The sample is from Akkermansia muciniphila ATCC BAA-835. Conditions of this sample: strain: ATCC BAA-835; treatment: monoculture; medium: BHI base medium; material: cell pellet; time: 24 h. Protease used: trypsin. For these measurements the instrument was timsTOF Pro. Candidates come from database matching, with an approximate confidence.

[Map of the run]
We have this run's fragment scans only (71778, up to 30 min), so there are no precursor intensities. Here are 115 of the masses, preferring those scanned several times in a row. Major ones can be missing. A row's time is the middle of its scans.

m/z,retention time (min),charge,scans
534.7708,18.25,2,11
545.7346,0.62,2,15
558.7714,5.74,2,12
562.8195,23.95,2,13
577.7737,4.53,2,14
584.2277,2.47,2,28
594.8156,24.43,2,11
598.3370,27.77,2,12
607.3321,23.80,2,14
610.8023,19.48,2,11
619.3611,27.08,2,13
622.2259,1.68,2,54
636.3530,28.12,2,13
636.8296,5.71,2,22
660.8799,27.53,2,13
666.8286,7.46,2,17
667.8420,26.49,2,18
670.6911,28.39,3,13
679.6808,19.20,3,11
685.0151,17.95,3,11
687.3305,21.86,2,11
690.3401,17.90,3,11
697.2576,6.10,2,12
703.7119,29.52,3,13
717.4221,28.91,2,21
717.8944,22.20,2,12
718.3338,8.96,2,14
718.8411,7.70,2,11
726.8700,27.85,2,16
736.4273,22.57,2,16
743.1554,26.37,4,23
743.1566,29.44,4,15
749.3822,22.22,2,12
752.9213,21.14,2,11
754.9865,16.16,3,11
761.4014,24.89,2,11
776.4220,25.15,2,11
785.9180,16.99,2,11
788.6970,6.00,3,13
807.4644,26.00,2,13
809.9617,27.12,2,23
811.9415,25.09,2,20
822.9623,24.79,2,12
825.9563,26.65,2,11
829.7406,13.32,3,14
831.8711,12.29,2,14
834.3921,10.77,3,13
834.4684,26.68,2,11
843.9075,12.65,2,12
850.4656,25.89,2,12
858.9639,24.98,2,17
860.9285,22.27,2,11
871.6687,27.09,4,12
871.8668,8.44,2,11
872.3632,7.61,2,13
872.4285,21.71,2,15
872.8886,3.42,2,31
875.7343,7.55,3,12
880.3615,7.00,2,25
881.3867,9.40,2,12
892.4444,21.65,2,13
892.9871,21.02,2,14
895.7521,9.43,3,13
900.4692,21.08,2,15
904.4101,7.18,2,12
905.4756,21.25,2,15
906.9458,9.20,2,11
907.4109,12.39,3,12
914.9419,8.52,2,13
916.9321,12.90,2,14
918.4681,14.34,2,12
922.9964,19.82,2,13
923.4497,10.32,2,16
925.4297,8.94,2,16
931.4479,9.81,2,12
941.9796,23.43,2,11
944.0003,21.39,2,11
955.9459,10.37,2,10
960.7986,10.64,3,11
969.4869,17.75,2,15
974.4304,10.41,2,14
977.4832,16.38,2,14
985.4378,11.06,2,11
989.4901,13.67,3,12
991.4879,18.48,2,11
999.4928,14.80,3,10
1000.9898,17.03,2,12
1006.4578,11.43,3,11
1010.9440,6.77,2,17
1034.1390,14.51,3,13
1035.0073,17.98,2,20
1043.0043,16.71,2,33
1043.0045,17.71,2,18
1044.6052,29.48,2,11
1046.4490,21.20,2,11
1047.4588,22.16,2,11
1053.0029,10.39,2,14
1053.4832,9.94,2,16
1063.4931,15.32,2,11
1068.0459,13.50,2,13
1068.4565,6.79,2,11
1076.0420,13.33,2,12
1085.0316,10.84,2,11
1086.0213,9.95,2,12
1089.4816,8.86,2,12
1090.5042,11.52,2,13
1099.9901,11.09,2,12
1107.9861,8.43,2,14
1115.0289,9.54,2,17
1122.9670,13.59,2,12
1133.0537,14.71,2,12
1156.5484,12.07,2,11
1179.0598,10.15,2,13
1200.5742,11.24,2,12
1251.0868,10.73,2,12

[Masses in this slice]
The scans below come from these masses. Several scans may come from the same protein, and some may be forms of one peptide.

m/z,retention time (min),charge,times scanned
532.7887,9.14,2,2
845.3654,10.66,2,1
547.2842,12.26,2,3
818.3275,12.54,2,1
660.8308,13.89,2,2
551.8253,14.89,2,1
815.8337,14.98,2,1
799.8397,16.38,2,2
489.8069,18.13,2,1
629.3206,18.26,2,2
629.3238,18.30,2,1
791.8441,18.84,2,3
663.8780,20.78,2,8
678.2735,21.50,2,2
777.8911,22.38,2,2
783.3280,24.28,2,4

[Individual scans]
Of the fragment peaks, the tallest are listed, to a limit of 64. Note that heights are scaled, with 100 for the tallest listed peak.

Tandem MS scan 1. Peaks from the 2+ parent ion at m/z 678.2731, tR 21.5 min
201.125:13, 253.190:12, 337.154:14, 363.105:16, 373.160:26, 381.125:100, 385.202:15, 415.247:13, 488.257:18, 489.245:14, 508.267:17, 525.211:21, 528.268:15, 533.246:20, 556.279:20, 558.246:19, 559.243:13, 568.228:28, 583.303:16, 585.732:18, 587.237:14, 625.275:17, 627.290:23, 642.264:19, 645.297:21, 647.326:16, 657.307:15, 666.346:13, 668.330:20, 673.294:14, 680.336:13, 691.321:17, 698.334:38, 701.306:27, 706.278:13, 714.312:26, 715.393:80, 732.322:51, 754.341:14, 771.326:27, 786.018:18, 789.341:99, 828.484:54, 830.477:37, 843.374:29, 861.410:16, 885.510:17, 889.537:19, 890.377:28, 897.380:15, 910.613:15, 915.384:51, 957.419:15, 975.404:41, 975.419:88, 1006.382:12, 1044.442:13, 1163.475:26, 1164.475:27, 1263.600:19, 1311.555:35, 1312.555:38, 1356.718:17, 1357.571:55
Interpreted peaks:
381.125  y3+ +C[Carbamidomethyl]AM
488.257  b4+
732.322  b6+ +DE
789.341  b7+ +G
975.419  b8+ +W
714.312  b6-H2O+
771.326  b7-H2O+
957.419  b8-H2O+
Candidate: C[Carbamidomethyl]ILTDEGWC[Carbamidomethyl]AM 70%
Source protein: DOMON-like domain-containing protein (Amuc_1467, B2UL16), if the peptide is right

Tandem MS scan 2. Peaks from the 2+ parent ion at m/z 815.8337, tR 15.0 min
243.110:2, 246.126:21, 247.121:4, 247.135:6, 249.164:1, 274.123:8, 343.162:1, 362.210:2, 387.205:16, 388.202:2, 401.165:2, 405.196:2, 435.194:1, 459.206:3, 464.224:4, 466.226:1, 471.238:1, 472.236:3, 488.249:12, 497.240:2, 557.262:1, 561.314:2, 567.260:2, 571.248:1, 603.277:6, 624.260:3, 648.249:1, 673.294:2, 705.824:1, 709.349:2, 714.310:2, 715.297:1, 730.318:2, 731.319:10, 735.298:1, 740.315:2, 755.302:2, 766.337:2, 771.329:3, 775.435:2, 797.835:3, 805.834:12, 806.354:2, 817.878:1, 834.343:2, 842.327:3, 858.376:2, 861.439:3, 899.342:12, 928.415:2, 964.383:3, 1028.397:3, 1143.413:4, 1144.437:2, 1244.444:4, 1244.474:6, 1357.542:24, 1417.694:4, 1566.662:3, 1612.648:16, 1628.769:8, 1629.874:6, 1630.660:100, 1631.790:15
Interpreted peaks:
464.224  y4+
624.260  y5+ +C[Carbamidomethyl]
842.327  y6+ +W[Dioxidation]
899.342  y7+ +G
1028.397  y8+ +E
1143.413  y9+ +D
1244.474  y10+ +T
1357.542  y11+ +L
274.123  b2+ +C[Carbamidomethyl]I
387.205  b3+ +L
488.249  b4+ +T
603.277  b5+ +D
714.310  b6-H2O+
771.329  b7-H2O+
246.126  a2+
1630.660  precursor+
459.206  int LTDE
Candidate: C[Carbamidomethyl]ILTDEGW[Dioxidation]C[Carbamidomethyl]AM[Oxidation]AR 90%
Source protein: DOMON-like domain-containing protein (Amuc_1467, B2UL16)

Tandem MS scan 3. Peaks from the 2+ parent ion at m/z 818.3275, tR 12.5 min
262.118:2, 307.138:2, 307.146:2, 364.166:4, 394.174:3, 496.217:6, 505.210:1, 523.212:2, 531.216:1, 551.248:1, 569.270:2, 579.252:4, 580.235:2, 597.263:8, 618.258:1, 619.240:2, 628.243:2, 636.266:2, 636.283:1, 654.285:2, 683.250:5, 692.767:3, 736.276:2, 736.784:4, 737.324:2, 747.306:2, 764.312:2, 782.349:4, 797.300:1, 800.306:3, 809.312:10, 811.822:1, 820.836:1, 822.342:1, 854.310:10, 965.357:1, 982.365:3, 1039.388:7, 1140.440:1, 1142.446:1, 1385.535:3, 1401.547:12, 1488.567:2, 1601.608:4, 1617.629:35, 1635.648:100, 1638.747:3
Interpreted peaks:
307.146  y2+ +C[Carbamidomethyl]K
394.174  y3+ +S
523.212  y4+ +E
683.250  y5+ +C[Carbamidomethyl]
797.300  y6+ +N
854.310  y7+ +G
982.365  y8+ +Q
1039.388  y9+ +G
1140.440  y10+ +T
1401.547  y12+ +FN
1488.567  y13+ +S
496.217  b4+
597.263  b5+ +T
654.285  b6+ +G
782.349  b7+ +Q
505.210  y4-H2O+
965.357  y8-NH3+
619.240  y11-NH3++
692.767  y12-NH3++
736.276  y13-NH3++
364.166  b3-H2O+
579.252  b5-H2O+
580.235  b5-NH3+
636.283  b6-H2O+
822.342  b8-NH3+
569.270  a5+
809.312  precursor-H2O++
1635.648  precursor+
Candidate: FSFNTGQGNC[Carbamidomethyl]ESC[Carbamidomethyl]K 99%
Source protein: UvrABC system protein A (Amuc_2176, B2UPV5)

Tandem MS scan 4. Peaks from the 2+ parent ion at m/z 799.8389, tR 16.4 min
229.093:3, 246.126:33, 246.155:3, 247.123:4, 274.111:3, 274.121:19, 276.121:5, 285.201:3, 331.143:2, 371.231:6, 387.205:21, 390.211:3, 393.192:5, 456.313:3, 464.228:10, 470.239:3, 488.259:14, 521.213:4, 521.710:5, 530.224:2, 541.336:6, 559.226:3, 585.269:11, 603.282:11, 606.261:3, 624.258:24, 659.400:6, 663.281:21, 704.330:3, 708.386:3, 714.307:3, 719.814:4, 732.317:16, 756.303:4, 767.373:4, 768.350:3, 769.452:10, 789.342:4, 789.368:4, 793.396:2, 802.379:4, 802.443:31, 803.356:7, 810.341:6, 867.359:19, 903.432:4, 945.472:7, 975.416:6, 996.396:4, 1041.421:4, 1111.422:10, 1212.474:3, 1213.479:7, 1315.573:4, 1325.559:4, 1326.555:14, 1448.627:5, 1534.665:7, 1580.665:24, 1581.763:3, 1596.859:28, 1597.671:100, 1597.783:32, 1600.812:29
Against scan 2, this peptide measures about 31.99 Da lighter. The peaks in common include scan 2's b2+, b3+, b4+, b5+, y4+ and y5+. Shifted by that mass: scan 2's y6+ to 810.341, y7+ to 867.359, y8+ to 996.396, y9+ to 1111.422, y10+ to 1212.474.
Interpreted peaks:
246.155  y2+ +AR
393.192  y3+ +M[Oxidation]
464.228  y4+ +A
624.258  y5+ +C[Carbamidomethyl]
810.341  y6+ +W
867.359  y7+ +G
996.396  y8+ +E
1111.422  y9+ +D
1212.474  y10+ +T
1325.559  y11+ +L
663.281  y11++
719.814  y12++ +I
274.121  b2+ +C[Carbamidomethyl]I
387.205  b3+ +L
488.259  b4+ +T
603.282  b5+ +D
732.317  b6+ +E
789.342  b7+ +G
975.416  b8+ +W
803.356  y7-CH4SO+
470.239  b4-H2O+
585.269  b5-H2O+
714.307  b6-H2O+
246.126  a2+
704.330  a6+
Candidate: C[Carbamidomethyl]ILTDEGWC[Carbamidomethyl]AM[Oxidation]AR 99%
Source protein: DOMON-like domain-containing protein (Amuc_1467, B2UL16)

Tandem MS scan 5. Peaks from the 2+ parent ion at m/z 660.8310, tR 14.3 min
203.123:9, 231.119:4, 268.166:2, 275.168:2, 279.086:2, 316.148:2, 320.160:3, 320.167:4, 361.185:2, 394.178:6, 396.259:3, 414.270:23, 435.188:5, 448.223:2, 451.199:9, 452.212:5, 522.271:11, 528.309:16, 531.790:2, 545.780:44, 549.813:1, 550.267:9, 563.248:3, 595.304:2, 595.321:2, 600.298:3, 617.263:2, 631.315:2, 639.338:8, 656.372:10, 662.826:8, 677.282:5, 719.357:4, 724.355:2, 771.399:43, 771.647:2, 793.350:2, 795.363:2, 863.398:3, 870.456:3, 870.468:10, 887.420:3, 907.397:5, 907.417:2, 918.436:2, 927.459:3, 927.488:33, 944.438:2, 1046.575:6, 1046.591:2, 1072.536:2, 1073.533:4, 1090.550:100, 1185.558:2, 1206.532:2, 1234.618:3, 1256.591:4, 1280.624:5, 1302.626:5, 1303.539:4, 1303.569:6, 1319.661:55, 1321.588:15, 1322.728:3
Interpreted peaks:
414.270  y4+
528.309  y5+ +N
656.372  y6+ +Q
771.399  y7+ +D
870.468  y8+ +V
927.488  y9+ +G
1090.550  y10+ +Y
545.780  y10++
595.321  y11++ +V
231.119  b2+ +MV
394.178  b3+ +Y
451.199  b4+ +G
550.267  b5+ +V
793.350  b7+ +DQ
907.397  b8+ +N
396.259  y4-H2O+
639.338  y6-NH3+
1072.536  y10-H2O+
1073.533  y10-NH3+
203.123  a2+
522.271  a5+
268.166  int PIG
320.160  int VYG
435.188  int YGVD
Candidate: MVYGVDQNPIGK 99%
Source protein: UvrABC system protein A (Amuc_2176, B2UPV5)

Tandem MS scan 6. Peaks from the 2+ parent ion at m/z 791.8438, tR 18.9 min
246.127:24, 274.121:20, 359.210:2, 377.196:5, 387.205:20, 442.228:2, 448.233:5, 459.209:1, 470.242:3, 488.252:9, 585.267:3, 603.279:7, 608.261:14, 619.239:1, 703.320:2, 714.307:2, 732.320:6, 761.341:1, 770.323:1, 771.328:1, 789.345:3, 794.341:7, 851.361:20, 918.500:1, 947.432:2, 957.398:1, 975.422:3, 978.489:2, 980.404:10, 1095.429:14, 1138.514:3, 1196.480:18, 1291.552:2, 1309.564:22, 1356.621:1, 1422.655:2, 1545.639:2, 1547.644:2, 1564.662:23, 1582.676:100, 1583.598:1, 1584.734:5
Compared with scan 4, this peptide measures about 15.99 Da lighter. Shared peaks include scan 4's b2+, b3+, b4+, b5+, b6+, b7+ and b8+. Shifted by that mass: scan 4's y3+ to 377.196, y4+ to 448.233, y5+ to 608.261, y6+ to 794.341, y7+ to 851.361.
Interpreted peaks:
377.196  y3+ +MAR
448.233  y4+ +A
608.261  y5+ +C[Carbamidomethyl]
794.341  y6+ +W
851.361  y7+ +G
980.404  y8+ +E
1095.429  y9+ +D
1196.480  y10+ +T
1309.564  y11+ +L
1422.655  y12+ +I
274.121  b2+ +C[Carbamidomethyl]I
387.205  b3+ +L
488.252  b4+ +T
603.279  b5+ +D
732.320  b6+ +E
789.345  b7+ +G
975.422  b8+ +W
1291.552  y11-H2O+
703.320  y12-NH3++
470.242  b4-H2O+
585.267  b5-H2O+
714.307  b6-H2O+
771.328  b7-H2O+
246.127  a2+
359.210  a3+
947.432  a8+
1582.676  precursor+
459.209  int LTDE
Candidate: C[Carbamidomethyl]ILTDEGWC[Carbamidomethyl]AMAR 99%
Source protein: DOMON-like domain-containing protein (Amuc_1467, B2UL16)

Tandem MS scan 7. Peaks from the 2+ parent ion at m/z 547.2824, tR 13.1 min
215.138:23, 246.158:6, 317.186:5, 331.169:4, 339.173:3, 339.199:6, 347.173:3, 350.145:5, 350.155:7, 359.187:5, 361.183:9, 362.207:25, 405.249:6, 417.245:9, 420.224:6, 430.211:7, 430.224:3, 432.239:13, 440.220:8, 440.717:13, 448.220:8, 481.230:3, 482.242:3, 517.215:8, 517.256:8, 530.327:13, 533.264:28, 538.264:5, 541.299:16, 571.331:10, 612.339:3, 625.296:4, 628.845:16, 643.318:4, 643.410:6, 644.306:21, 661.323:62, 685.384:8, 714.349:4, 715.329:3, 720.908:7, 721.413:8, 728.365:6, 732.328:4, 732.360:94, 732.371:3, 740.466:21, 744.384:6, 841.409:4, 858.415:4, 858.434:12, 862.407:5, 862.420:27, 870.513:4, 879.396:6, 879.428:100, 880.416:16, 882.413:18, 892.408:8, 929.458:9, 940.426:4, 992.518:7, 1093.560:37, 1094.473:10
Interpreted peaks:
246.158  y2+ +AR
361.183  y3+ +D
533.264  y5+ +TA
661.323  y6+ +Q
331.169  y6++
732.360  y7+ +A
879.428  y8+ +F
440.220  y8++
992.518  y9+ +L
215.138  b2+ +TL
362.207  b3+ +F
643.318  y6-H2O+
644.306  y6-NH3+
714.349  y7-H2O+
715.329  y7-NH3+
862.407  y8-NH3+
1093.560  precursor+
347.173  int FAQ
448.220  int FAQT
Candidate: TLFAQTADAR 99%
Source protein: UvrABC system protein A (Amuc_2176, B2UPV5)
Another precursor seems to contribute: QAAIDSGKEPIIGVNK [z=3] - y4+ 417.245, y5+ 530.327, y6+ 643.410, y7+ 740.466

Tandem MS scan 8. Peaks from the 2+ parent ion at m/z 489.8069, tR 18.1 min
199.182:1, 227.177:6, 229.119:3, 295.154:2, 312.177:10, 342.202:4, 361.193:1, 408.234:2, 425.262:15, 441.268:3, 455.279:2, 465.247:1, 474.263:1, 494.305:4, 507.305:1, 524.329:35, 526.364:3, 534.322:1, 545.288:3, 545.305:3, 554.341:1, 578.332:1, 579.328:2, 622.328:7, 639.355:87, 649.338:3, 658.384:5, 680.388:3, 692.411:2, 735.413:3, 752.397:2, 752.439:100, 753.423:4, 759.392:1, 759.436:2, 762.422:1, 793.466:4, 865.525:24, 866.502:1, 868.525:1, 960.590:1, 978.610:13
Interpreted peaks:
312.177  y2+ +HR
425.262  y3+ +L
524.329  y4+ +V
639.355  y5+ +D
752.439  y6+ +I
865.525  y7+ +L
227.177  b2+ +LL
455.279  b4+ +ID
295.154  y2-NH3+
408.234  y3-NH3+
507.305  y4-NH3+
622.328  y5-NH3+
735.413  y6-NH3+
199.182  a2+
978.610  precursor+
229.119  int ID
342.202  int LID
441.268  int LIDV
465.247  int DVLH
Candidate: LLIDVLHR 99%
Source protein: UvrABC system protein A (Amuc_2176, B2UPV5)

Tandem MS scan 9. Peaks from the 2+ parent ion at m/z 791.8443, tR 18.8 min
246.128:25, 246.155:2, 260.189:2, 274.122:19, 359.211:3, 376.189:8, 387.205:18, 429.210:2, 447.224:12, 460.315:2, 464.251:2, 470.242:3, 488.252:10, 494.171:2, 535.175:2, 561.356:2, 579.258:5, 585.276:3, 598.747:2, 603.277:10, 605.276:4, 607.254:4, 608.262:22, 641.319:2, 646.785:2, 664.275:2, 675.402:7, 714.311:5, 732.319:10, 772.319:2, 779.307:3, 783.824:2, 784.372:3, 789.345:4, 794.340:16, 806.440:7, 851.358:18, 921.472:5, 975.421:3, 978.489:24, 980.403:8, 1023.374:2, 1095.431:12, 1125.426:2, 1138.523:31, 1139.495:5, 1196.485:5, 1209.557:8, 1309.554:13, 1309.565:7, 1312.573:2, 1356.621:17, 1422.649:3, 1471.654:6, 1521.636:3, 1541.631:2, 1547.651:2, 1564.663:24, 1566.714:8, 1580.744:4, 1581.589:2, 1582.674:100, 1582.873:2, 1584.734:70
The same precursor as scan 6 and at about the same time. The peaks in common include scan 6's y5+, y6+, y7+, y8+, y9+, y10+, y11+ and y12+.
Interpreted peaks:
246.155  y2+ +AR
608.262  y5+ +C[Carbamidomethyl]AM
794.340  y6+ +W
851.358  y7+ +G
980.403  y8+ +E
1095.431  y9+ +D
1196.485  y10+ +T
598.747  y10++
1309.565  y11+ +L
1422.649  y12+ +I
274.122  b2+ +C[Carbamidomethyl]I
387.205  b3+ +L
488.252  b4+ +T
603.277  b5+ +D
732.319  b6+ +E
789.345  b7+ +G
975.421  b8+ +W
470.242  b4-H2O+
585.276  b5-H2O+
714.311  b6-H2O+
246.128  a2+
359.211  a3+
1582.674  precursor+
Candidate: C[Carbamidomethyl]ILTDEGWC[Carbamidomethyl]AMAR 99%
Source protein: DOMON-like domain-containing protein (Amuc_1467, B2UL16)

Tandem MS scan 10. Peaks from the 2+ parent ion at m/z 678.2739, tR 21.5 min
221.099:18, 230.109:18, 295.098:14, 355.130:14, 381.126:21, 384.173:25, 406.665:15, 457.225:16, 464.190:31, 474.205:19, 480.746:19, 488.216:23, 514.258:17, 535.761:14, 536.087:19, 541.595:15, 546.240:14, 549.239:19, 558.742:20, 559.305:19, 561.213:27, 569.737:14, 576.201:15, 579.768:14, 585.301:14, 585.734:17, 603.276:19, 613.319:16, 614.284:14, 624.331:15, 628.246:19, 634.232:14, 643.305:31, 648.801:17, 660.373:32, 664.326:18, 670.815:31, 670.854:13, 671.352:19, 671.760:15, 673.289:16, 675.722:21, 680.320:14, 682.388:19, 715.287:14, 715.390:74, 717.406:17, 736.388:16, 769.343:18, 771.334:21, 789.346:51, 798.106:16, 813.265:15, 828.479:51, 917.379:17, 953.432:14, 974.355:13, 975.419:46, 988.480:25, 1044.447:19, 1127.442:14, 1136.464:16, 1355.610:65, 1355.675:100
Against scan 6, the neutral mass is about 227.14 Da lighter. Recurring here: scan 6's b5+, b7+ and b8+. Moved by the same mass: scan 6's y4+ to 221.099 (y2+ here), y5+ to 381.126 (y3+ here).
Interpreted peaks:
221.099  y2+ +AM
381.126  y3+ +C[Carbamidomethyl]
603.276  b5+
789.346  b7+ +EG
975.419  b8+ +W
771.334  b7-H2O+
Candidate: C[Carbamidomethyl]ILTDEGWC[Carbamidomethyl]AM 70%
Source protein: DOMON-like domain-containing protein (Amuc_1467, B2UL16), if the peptide is right

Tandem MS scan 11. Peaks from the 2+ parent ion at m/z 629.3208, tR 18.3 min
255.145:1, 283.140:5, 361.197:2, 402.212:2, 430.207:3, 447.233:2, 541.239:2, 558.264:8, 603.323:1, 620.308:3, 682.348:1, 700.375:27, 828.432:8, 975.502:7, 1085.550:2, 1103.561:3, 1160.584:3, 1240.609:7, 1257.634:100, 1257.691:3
Interpreted peaks:
361.197  y2+ +WR
603.323  y4+ +EL
700.375  y5+ +P
828.432  y6+ +Q
975.502  y7+ +F
1103.561  y8+ +Q
1160.584  y9+ +G
283.140  b3+ +PGQ
430.207  b4+ +F
558.264  b5+ +Q
1085.550  y8-H2O+
541.239  b5-NH3+
255.145  a3+
402.212  a4+
1257.634  precursor+
Candidate: PGQFQPELWR 99%
Source protein: DOMON-like domain-containing protein (Amuc_1467, B2UL16)

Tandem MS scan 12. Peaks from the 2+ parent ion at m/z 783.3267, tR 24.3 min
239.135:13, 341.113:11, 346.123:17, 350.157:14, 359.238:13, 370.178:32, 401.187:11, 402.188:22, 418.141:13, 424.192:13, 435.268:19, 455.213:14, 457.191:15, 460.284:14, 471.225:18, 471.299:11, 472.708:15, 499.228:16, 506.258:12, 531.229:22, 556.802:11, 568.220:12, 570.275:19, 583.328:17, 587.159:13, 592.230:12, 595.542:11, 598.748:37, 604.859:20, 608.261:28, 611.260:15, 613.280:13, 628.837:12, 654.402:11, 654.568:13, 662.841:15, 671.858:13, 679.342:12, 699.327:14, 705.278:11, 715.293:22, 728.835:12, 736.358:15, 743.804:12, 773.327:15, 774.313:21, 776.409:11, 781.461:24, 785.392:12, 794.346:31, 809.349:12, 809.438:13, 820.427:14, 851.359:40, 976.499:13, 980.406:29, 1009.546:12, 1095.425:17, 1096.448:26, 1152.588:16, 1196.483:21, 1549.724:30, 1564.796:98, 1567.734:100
Relative to scan 6, this peptide measures about 17.03 Da lighter. Recurring here: that scan's y5+, y6+, y7+, y8+, y9+ and y10+. Moved by the same mass: scan 6's b3+ to 370.178, b4+ to 471.225, b6+ to 715.293.
Interpreted peaks:
608.261  y5+
794.346  y6+ +W
851.359  y7+ +G
980.406  y8+ +E
1095.425  y9+ +D
1196.483  y10+ +T
598.748  y10++
370.178  b3+ +C[Pyro-carbamidomethyl]IL
471.225  b4+ +T
715.293  b6+ +DE
774.313  precursor-H2O++
346.123  int TDE
Candidate: C[Pyro-carbamidomethyl]ILTDEGWC[Carbamidomethyl]AMAR 70%
Source protein: DOMON-like domain-containing protein (Amuc_1467, B2UL16), if the peptide is right

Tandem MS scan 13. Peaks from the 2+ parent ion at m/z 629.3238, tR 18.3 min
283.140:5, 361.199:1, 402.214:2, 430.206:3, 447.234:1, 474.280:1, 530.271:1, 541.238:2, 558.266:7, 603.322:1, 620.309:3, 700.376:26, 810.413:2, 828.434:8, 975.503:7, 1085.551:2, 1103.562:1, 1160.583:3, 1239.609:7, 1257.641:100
The same precursor as scan 11 and at about the same time. Recurring here: that scan's b5+, y2+, y4+, y5+, y6+, y7+, y8+ and y9+.
Interpreted peaks:
361.199  y2+ +WR
474.280  y3+ +L
603.322  y4+ +E
700.376  y5+ +P
828.434  y6+ +Q
975.503  y7+ +F
1103.562  y8+ +Q
1160.583  y9+ +G
283.140  b3+ +PGQ
430.206  b4+ +F
558.266  b5+ +Q
1085.551  y8-H2O+
541.238  b5-NH3+
402.214  a4+
530.271  a5+
1257.641  precursor+
Candidate: PGQFQPELWR 99%
Source protein: DOMON-like domain-containing protein (Amuc_1467, B2UL16)

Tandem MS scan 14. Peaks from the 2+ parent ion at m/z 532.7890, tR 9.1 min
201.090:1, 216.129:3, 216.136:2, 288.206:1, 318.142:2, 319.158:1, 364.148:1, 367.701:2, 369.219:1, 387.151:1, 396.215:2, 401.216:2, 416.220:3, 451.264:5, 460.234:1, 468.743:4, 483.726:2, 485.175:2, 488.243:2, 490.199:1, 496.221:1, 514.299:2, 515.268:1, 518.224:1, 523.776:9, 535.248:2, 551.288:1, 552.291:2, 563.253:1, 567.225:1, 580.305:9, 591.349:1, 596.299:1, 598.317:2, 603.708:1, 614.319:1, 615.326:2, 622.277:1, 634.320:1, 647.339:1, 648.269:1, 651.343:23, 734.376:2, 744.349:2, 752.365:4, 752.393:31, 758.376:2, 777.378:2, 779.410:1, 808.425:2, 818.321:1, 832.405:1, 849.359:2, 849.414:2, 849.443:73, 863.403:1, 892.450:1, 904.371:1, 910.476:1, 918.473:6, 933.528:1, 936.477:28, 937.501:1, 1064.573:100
Interpreted peaks:
288.206  y2+ +IR
451.264  y3+ +Y
580.305  y4+ +E
651.343  y5+ +A
752.393  y6+ +T
849.443  y7+ +P
936.477  y8+ +S
468.743  y8++
216.136  b2+ +KS
614.319  b6+
777.378  b7+ +Y
634.320  y5-NH3+
734.376  y6-H2O+
367.701  y6-H2O++
832.405  y7-NH3+
416.220  y7-H2O++
918.473  y8-H2O+
460.234  y8-NH3++
596.299  b6-H2O+
523.776  precursor-H2O++
1064.573  precursor+
364.148  int AEY
Candidate: KSPTAEYIR 99%
Source protein: UvrABC system protein A (Amuc_2176, B2UPV5)

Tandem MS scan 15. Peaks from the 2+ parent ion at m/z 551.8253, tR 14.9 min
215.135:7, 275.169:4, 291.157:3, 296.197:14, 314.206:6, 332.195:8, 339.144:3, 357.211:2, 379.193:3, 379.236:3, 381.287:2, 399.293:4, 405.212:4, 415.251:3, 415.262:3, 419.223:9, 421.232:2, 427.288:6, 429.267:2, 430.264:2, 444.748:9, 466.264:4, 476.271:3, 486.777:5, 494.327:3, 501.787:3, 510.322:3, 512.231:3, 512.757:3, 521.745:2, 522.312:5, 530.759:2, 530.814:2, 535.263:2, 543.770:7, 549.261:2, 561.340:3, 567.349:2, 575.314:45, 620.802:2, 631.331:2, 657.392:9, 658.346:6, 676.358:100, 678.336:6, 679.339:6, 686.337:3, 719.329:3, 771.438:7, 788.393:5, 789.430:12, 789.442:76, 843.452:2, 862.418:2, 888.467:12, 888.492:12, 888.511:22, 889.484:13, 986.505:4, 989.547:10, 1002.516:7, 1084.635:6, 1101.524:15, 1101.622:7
Interpreted peaks:
275.169  y3+ +AGK
332.195  y4+ +G
419.223  y5+ +S
575.314  y7+ +GV
676.358  y8+ +T
789.442  y9+ +L
888.511  y10+ +V
989.547  y11+ +T
215.135  b2+ +LT
314.206  b3+ +V
427.288  b4+ +L
658.346  y8-H2O+
771.438  y9-H2O+
486.777  y11-NH3++
296.197  b3-H2O+
510.322  b5-H2O+
567.349  b6-H2O+
399.293  a4+
415.251  int TVLT
Candidate: LTVLTGVSGAGK 99%
Source protein: UvrABC system protein A (Amuc_2176, B2UPV5)

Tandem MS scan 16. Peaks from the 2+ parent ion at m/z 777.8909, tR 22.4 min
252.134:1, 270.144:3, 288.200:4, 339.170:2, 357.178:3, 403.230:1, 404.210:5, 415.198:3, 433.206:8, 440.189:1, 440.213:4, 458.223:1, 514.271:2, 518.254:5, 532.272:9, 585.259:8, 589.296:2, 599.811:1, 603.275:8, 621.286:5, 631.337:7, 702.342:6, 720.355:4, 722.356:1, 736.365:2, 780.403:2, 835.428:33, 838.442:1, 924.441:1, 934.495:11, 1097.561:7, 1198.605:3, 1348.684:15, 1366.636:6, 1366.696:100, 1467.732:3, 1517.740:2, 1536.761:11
Interpreted peaks:
288.200  y2+ +IR
403.230  y3+ +D
518.254  y4+ +D
631.337  y5+ +L
835.428  y7+ +GF
934.495  y8+ +V
1097.561  y9+ +Y
1198.605  y10+ +T
599.811  y10++
1366.696  y12+ +PA
1467.732  y13+ +T
357.178  b4+
458.223  b5+ +T
621.286  b6+ +Y
720.355  b7+ +V
924.441  b9+ +GF
1348.684  y12-H2O+
339.170  b4-H2O+
440.213  b5-H2O+
603.275  b6-H2O+
702.342  b7-H2O+
252.134  int TPA-H2O
270.144  int TPA
433.206  int PATY
532.272  int PATYV
589.296  int PATYVG
Candidate: STPATYVGFLDDIR 99%
Source protein: UvrABC system protein A (Amuc_2176, B2UPV5)

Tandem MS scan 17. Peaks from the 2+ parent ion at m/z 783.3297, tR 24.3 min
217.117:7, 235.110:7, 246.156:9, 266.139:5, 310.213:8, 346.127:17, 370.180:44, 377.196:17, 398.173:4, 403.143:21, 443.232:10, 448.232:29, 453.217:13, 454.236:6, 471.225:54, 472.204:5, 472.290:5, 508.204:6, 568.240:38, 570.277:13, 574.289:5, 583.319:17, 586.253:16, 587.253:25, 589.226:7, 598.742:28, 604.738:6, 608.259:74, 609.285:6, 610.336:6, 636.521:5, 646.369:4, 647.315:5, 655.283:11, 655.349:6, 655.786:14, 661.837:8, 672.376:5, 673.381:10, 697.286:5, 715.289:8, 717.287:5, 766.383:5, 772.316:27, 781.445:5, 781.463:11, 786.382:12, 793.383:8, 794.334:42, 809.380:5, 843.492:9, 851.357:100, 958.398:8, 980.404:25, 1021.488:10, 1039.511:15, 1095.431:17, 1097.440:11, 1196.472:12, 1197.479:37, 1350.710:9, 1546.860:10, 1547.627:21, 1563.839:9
Relative to scan 6, the neutral mass is about 17.03 Da lighter. Shared peaks include that scan's y3+, y4+, y5+, y6+, y7+, y8+, y9+ and y10+. Moved by the same mass: that scan's b3+ to 370.180, b4+ to 471.225, b5+ to 586.253, b6+ to 715.289, b7+ to 772.316.
Interpreted peaks:
246.156  y2+ +AR
377.196  y3+ +M
448.232  y4+ +A
608.259  y5+ +C[Carbamidomethyl]
794.334  y6+ +W
851.357  y7+ +G
980.404  y8+ +E
1095.431  y9+ +D
1196.472  y10+ +T
598.742  y10++
655.283  y11++ +L
370.180  b3+ +C[Pyro-carbamidomethyl]IL
471.225  b4+ +T
586.253  b5+ +D
715.289  b6+ +E
772.316  b7+ +G
958.398  b8+ +W
453.217  b4-H2O+
568.240  b5-H2O+
697.286  b6-H2O+
443.232  a4+
403.143  int TDEG
655.786  y11++ 13C
Candidate: C[Pyro-carbamidomethyl]ILTDEGWC[Carbamidomethyl]AMAR 75%
Source protein: DOMON-like domain-containing protein (Amuc_1467, B2UL16), if the peptide is right

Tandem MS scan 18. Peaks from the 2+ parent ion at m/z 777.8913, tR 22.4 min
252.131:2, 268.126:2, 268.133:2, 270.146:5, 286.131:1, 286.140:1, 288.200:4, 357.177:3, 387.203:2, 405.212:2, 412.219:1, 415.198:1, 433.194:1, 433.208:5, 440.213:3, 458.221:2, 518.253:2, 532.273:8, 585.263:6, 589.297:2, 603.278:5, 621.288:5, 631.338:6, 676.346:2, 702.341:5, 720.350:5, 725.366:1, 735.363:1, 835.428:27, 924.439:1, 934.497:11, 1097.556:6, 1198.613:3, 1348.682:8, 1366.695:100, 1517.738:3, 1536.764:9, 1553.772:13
The same precursor as scan 16 and at about the same time. Shared peaks include scan 16's y2+, y4+, y5+, y7+, y8+, y9+, y10+ and y12+.
Interpreted peaks:
288.200  y2+ +IR
518.253  y4+ +DD
631.338  y5+ +L
835.428  y7+ +GF
934.497  y8+ +V
1097.556  y9+ +Y
1198.613  y10+ +T
1366.695  y12+ +PA
286.140  b3+ +STP
357.177  b4+ +A
458.221  b5+ +T
621.288  b6+ +Y
720.350  b7+ +V
924.439  b9+ +GF
1348.682  y12-H2O+
725.366  y13-H2O++
268.133  b3-H2O+
440.213  b5-H2O+
603.278  b6-H2O+
702.341  b7-H2O+
252.131  int TPA-H2O
270.146  int TPA
433.208  int PATY
532.273  int PATYV
589.297  int PATYVG
Candidate: STPATYVGFLDDIR 99%
Source protein: UvrABC system protein A (Amuc_2176, B2UPV5)

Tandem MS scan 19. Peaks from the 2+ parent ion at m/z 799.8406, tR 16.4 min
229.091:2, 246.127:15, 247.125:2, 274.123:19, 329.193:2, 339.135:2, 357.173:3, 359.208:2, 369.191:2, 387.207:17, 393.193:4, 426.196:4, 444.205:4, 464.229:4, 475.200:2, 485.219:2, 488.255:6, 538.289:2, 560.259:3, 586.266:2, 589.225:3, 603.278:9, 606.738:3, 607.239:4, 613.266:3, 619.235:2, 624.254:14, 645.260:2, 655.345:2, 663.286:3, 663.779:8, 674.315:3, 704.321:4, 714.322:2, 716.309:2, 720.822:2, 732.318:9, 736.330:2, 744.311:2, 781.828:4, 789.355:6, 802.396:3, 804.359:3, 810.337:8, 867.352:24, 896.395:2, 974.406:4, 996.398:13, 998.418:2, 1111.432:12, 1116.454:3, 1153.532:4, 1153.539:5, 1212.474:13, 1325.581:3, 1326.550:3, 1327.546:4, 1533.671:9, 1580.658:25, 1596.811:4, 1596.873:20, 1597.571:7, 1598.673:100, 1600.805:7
Same precursor as scan 4 and at about the same time. The peaks in common include that scan's y5+, y6+, y7+, y8+, y9+, y10+, y11+ and y11++.
Interpreted peaks:
393.193  y3+ +M[Oxidation]AR
464.229  y4+ +A
624.254  y5+ +C[Carbamidomethyl]
810.337  y6+ +W
867.352  y7+ +G
996.398  y8+ +E
1111.432  y9+ +D
1212.474  y10+ +T
606.738  y10++
1325.581  y11+ +L
663.286  y11++
274.123  b2+ +C[Carbamidomethyl]I
387.207  b3+ +L
488.255  b4+ +T
603.278  b5+ +D
732.318  b6+ +E
789.355  b7+ +G
329.193  y3-CH4SO+
560.259  y5-CH4SO+
607.239  y5-NH3+
369.191  b3-H2O+
714.322  b6-H2O+
246.127  a2+
359.208  a3+
1598.673  precursor+
Candidate: C[Carbamidomethyl]ILTDEGWC[Carbamidomethyl]AM[Oxidation]AR 99%
Source protein: DOMON-like domain-containing protein (Amuc_1467, B2UL16)

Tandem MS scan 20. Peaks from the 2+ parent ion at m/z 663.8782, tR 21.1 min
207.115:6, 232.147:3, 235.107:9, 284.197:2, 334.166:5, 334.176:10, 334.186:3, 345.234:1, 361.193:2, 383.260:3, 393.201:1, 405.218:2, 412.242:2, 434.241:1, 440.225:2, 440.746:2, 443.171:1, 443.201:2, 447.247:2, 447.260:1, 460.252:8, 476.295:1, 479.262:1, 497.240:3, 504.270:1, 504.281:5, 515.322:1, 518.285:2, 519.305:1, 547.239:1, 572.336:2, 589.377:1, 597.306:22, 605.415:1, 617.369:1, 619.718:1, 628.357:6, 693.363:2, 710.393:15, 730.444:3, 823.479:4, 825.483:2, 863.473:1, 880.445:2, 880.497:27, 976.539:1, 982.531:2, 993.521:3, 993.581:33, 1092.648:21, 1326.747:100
Interpreted peaks:
460.252  y4+
597.306  y5+ +H
710.393  y6+ +L
823.479  y7+ +L
412.242  y7++
880.497  y8+ +G
440.746  y8++
993.581  y9+ +L
1092.648  y10+ +V
628.357  y11++ +Y
235.107  b2+ +AY
334.176  b3+ +V
447.260  b4+ +L
504.281  b5+ +G
617.369  b6+ +L
730.444  b7+ +L
982.531  b9+ +HD
693.363  y6-NH3+
863.473  y8-NH3+
976.539  y9-NH3+
207.115  a2+
1326.747  precursor+
284.197  int LGL
479.262  int LLHD
Candidate: AYVLGLLHDIGR 99%
Source protein: Metal dependent phosphohydrolase (Amuc_1313, B2URQ2)

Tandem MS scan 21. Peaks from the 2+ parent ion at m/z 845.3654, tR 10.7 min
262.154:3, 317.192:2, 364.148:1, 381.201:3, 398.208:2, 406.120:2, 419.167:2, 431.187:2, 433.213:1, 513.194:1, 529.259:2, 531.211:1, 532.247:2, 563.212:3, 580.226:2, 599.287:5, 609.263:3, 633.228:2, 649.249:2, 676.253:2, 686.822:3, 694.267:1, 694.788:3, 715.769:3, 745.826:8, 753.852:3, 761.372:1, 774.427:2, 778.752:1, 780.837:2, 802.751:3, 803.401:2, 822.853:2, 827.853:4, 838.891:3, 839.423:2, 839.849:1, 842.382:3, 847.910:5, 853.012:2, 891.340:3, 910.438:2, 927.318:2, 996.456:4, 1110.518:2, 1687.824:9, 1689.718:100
Interpreted peaks:
262.154  y2+ +SR
599.287  y5+ +AEH
842.382  y7+ +GW
996.456  y9+ +PG
1110.518  y10+ +N
780.837  y14++
364.148  b3+ +EAY
580.226  b5+ +ES
694.267  b6+ +N
381.201  y3-H2O+
676.253  b6-H2O+
1689.718  precursor+
Candidate: EAYESNPGGWAEHSR 90%
Source protein: Metal dependent phosphohydrolase (Amuc_1313, B2URQ2)

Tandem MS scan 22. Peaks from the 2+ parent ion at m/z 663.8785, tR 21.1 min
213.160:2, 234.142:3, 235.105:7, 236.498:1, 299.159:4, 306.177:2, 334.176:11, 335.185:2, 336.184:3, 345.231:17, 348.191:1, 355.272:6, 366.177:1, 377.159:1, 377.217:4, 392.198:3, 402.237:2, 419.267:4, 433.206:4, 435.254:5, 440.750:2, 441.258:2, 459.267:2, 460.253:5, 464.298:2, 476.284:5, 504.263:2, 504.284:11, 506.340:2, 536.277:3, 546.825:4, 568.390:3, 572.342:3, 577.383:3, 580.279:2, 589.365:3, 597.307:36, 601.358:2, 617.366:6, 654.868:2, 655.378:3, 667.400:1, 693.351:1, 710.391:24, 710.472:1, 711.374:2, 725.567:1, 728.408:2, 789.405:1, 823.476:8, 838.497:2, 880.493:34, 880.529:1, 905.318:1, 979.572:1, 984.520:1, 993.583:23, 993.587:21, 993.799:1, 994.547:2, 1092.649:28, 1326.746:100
The same precursor as scan 20 and at about the same time. Shared peaks include scan 20's y4+, y5+, y6+, y7+, y8+, y8++, y9+ and y10+.
Interpreted peaks:
345.231  y3+ +IGR
460.253  y4+ +D
597.307  y5+ +H
710.391  y6+ +L
823.476  y7+ +L
880.493  y8+ +G
440.750  y8++
993.583  y9+ +L
1092.649  y10+ +V
546.825  y10++
235.105  b2+ +AY
334.176  b3+ +V
504.284  b5+ +LG
617.366  b6+ +L
580.279  y5-NH3+
306.177  a3+
476.284  a5+
589.365  a6+
654.868  precursor-H2O++
655.378  precursor-NH3++
1326.746  precursor+
213.160  int VL
366.177  int LHD
Candidate: AYVLGLLHDIGR 99%
Source protein: Metal dependent phosphohydrolase (Amuc_1313, B2URQ2)

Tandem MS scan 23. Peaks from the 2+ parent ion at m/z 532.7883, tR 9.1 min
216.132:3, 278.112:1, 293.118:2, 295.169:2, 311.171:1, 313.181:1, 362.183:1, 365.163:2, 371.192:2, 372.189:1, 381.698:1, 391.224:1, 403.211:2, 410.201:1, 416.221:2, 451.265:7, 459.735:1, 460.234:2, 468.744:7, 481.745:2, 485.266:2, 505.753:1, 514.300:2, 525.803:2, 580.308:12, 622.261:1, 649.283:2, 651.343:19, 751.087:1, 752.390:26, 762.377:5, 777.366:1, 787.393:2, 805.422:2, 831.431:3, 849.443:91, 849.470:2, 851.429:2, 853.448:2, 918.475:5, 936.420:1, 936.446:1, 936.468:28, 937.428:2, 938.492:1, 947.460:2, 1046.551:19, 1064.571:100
The same precursor as scan 14 and at about the same time. Shared peaks include scan 14's b7+, y3+, y4+, y5+, y6+, y7+, y8+ and y8++.
Interpreted peaks:
451.265  y3+ +YIR
580.308  y4+ +E
651.343  y5+ +A
752.390  y6+ +T
849.443  y7+ +P
936.468  y8+ +S
468.744  y8++
216.132  b2+ +KS
313.181  b3+ +P
485.266  b5+ +TA
777.366  b7+ +EY
831.431  y7-H2O+
416.221  y7-H2O++
918.475  y8-H2O+
459.735  y8-H2O++
460.234  y8-NH3++
1064.571  precursor+
Candidate: KSPTAEYIR 99%
Source protein: UvrABC system protein A (Amuc_2176, B2UPV5)

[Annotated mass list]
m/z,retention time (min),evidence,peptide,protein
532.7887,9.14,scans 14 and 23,KSPTAEYIR,UvrABC system protein A (B2UPV5)
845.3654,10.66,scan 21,EAYESNPGGWAEHSR,Metal dependent phosphohydrolase (B2URQ2)
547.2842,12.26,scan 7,TLFAQTADAR,UvrABC system protein A (B2UPV5)
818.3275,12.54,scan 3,FSFNTGQGNC[Carbamidomethyl]ESC[Carbamidomethyl]K,UvrABC system protein A (B2UPV5)
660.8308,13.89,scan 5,MVYGVDQNPIGK,UvrABC system protein A (B2UPV5)
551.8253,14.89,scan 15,LTVLTGVSGAGK,UvrABC system protein A (B2UPV5)
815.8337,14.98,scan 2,C[Carbamidomethyl]ILTDEGW[Dioxidation]C[Carbamidomethyl]AM[Oxidation]AR,DOMON-like domain-containing protein (B2UL16)
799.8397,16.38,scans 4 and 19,C[Carbamidomethyl]ILTDEGWC[Carbamidomethyl]AM[Oxidation]AR,DOMON-like domain-containing protein (B2UL16)
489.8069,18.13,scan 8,LLIDVLHR,UvrABC system protein A (B2UPV5)
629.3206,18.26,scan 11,PGQFQPELWR,DOMON-like domain-containing protein (B2UL16)
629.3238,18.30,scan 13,PGQFQPELWR,DOMON-like domain-containing protein (B2UL16)
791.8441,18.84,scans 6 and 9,C[Carbamidomethyl]ILTDEGWC[Carbamidomethyl]AMAR,DOMON-like domain-containing protein (B2UL16)
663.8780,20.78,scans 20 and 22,AYVLGLLHDIGR,Metal dependent phosphohydrolase (B2URQ2)
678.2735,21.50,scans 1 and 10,C[Carbamidomethyl]ILTDEGWC[Carbamidomethyl]AM (uncertain),"DOMON-like domain-containing protein (B2UL16), if the peptide is right"
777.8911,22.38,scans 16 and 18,STPATYVGFLDDIR,UvrABC system protein A (B2UPV5)
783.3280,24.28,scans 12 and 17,C[Pyro-carbamidomethyl]ILTDEGWC[Carbamidomethyl]AMAR (uncertain),"DOMON-like domain-containing protein (B2UL16), if the peptide is right"

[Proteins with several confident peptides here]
- Scans 2, 4, 6, 9, 11, 13 and 19: 2 peptides of DOMON-like domain-containing protein (Amuc_1467, B2UL16). These scans cover residues 67-76 and 128-140 of its 194 residues. Scans 1, 10, 12 and 17 may belong here too.
- Scans 3, 5, 7, 8, 14, 15, 16, 18 and 23: 7 peptides of UvrABC system protein A (Amuc_2176, B2UPV5). These scans cover residues 1519-1530, 1569-1580, 1584-1607, 1616-1629, 1767-1774 and 1825-1833 of its 1840 residues.
- Scans 20, 21 and 22: 2 peptides of Metal dependent phosphohydrolase (Amuc_1313, B2URQ2). These scans cover residues 17-31 and 52-63 of its 208 residues.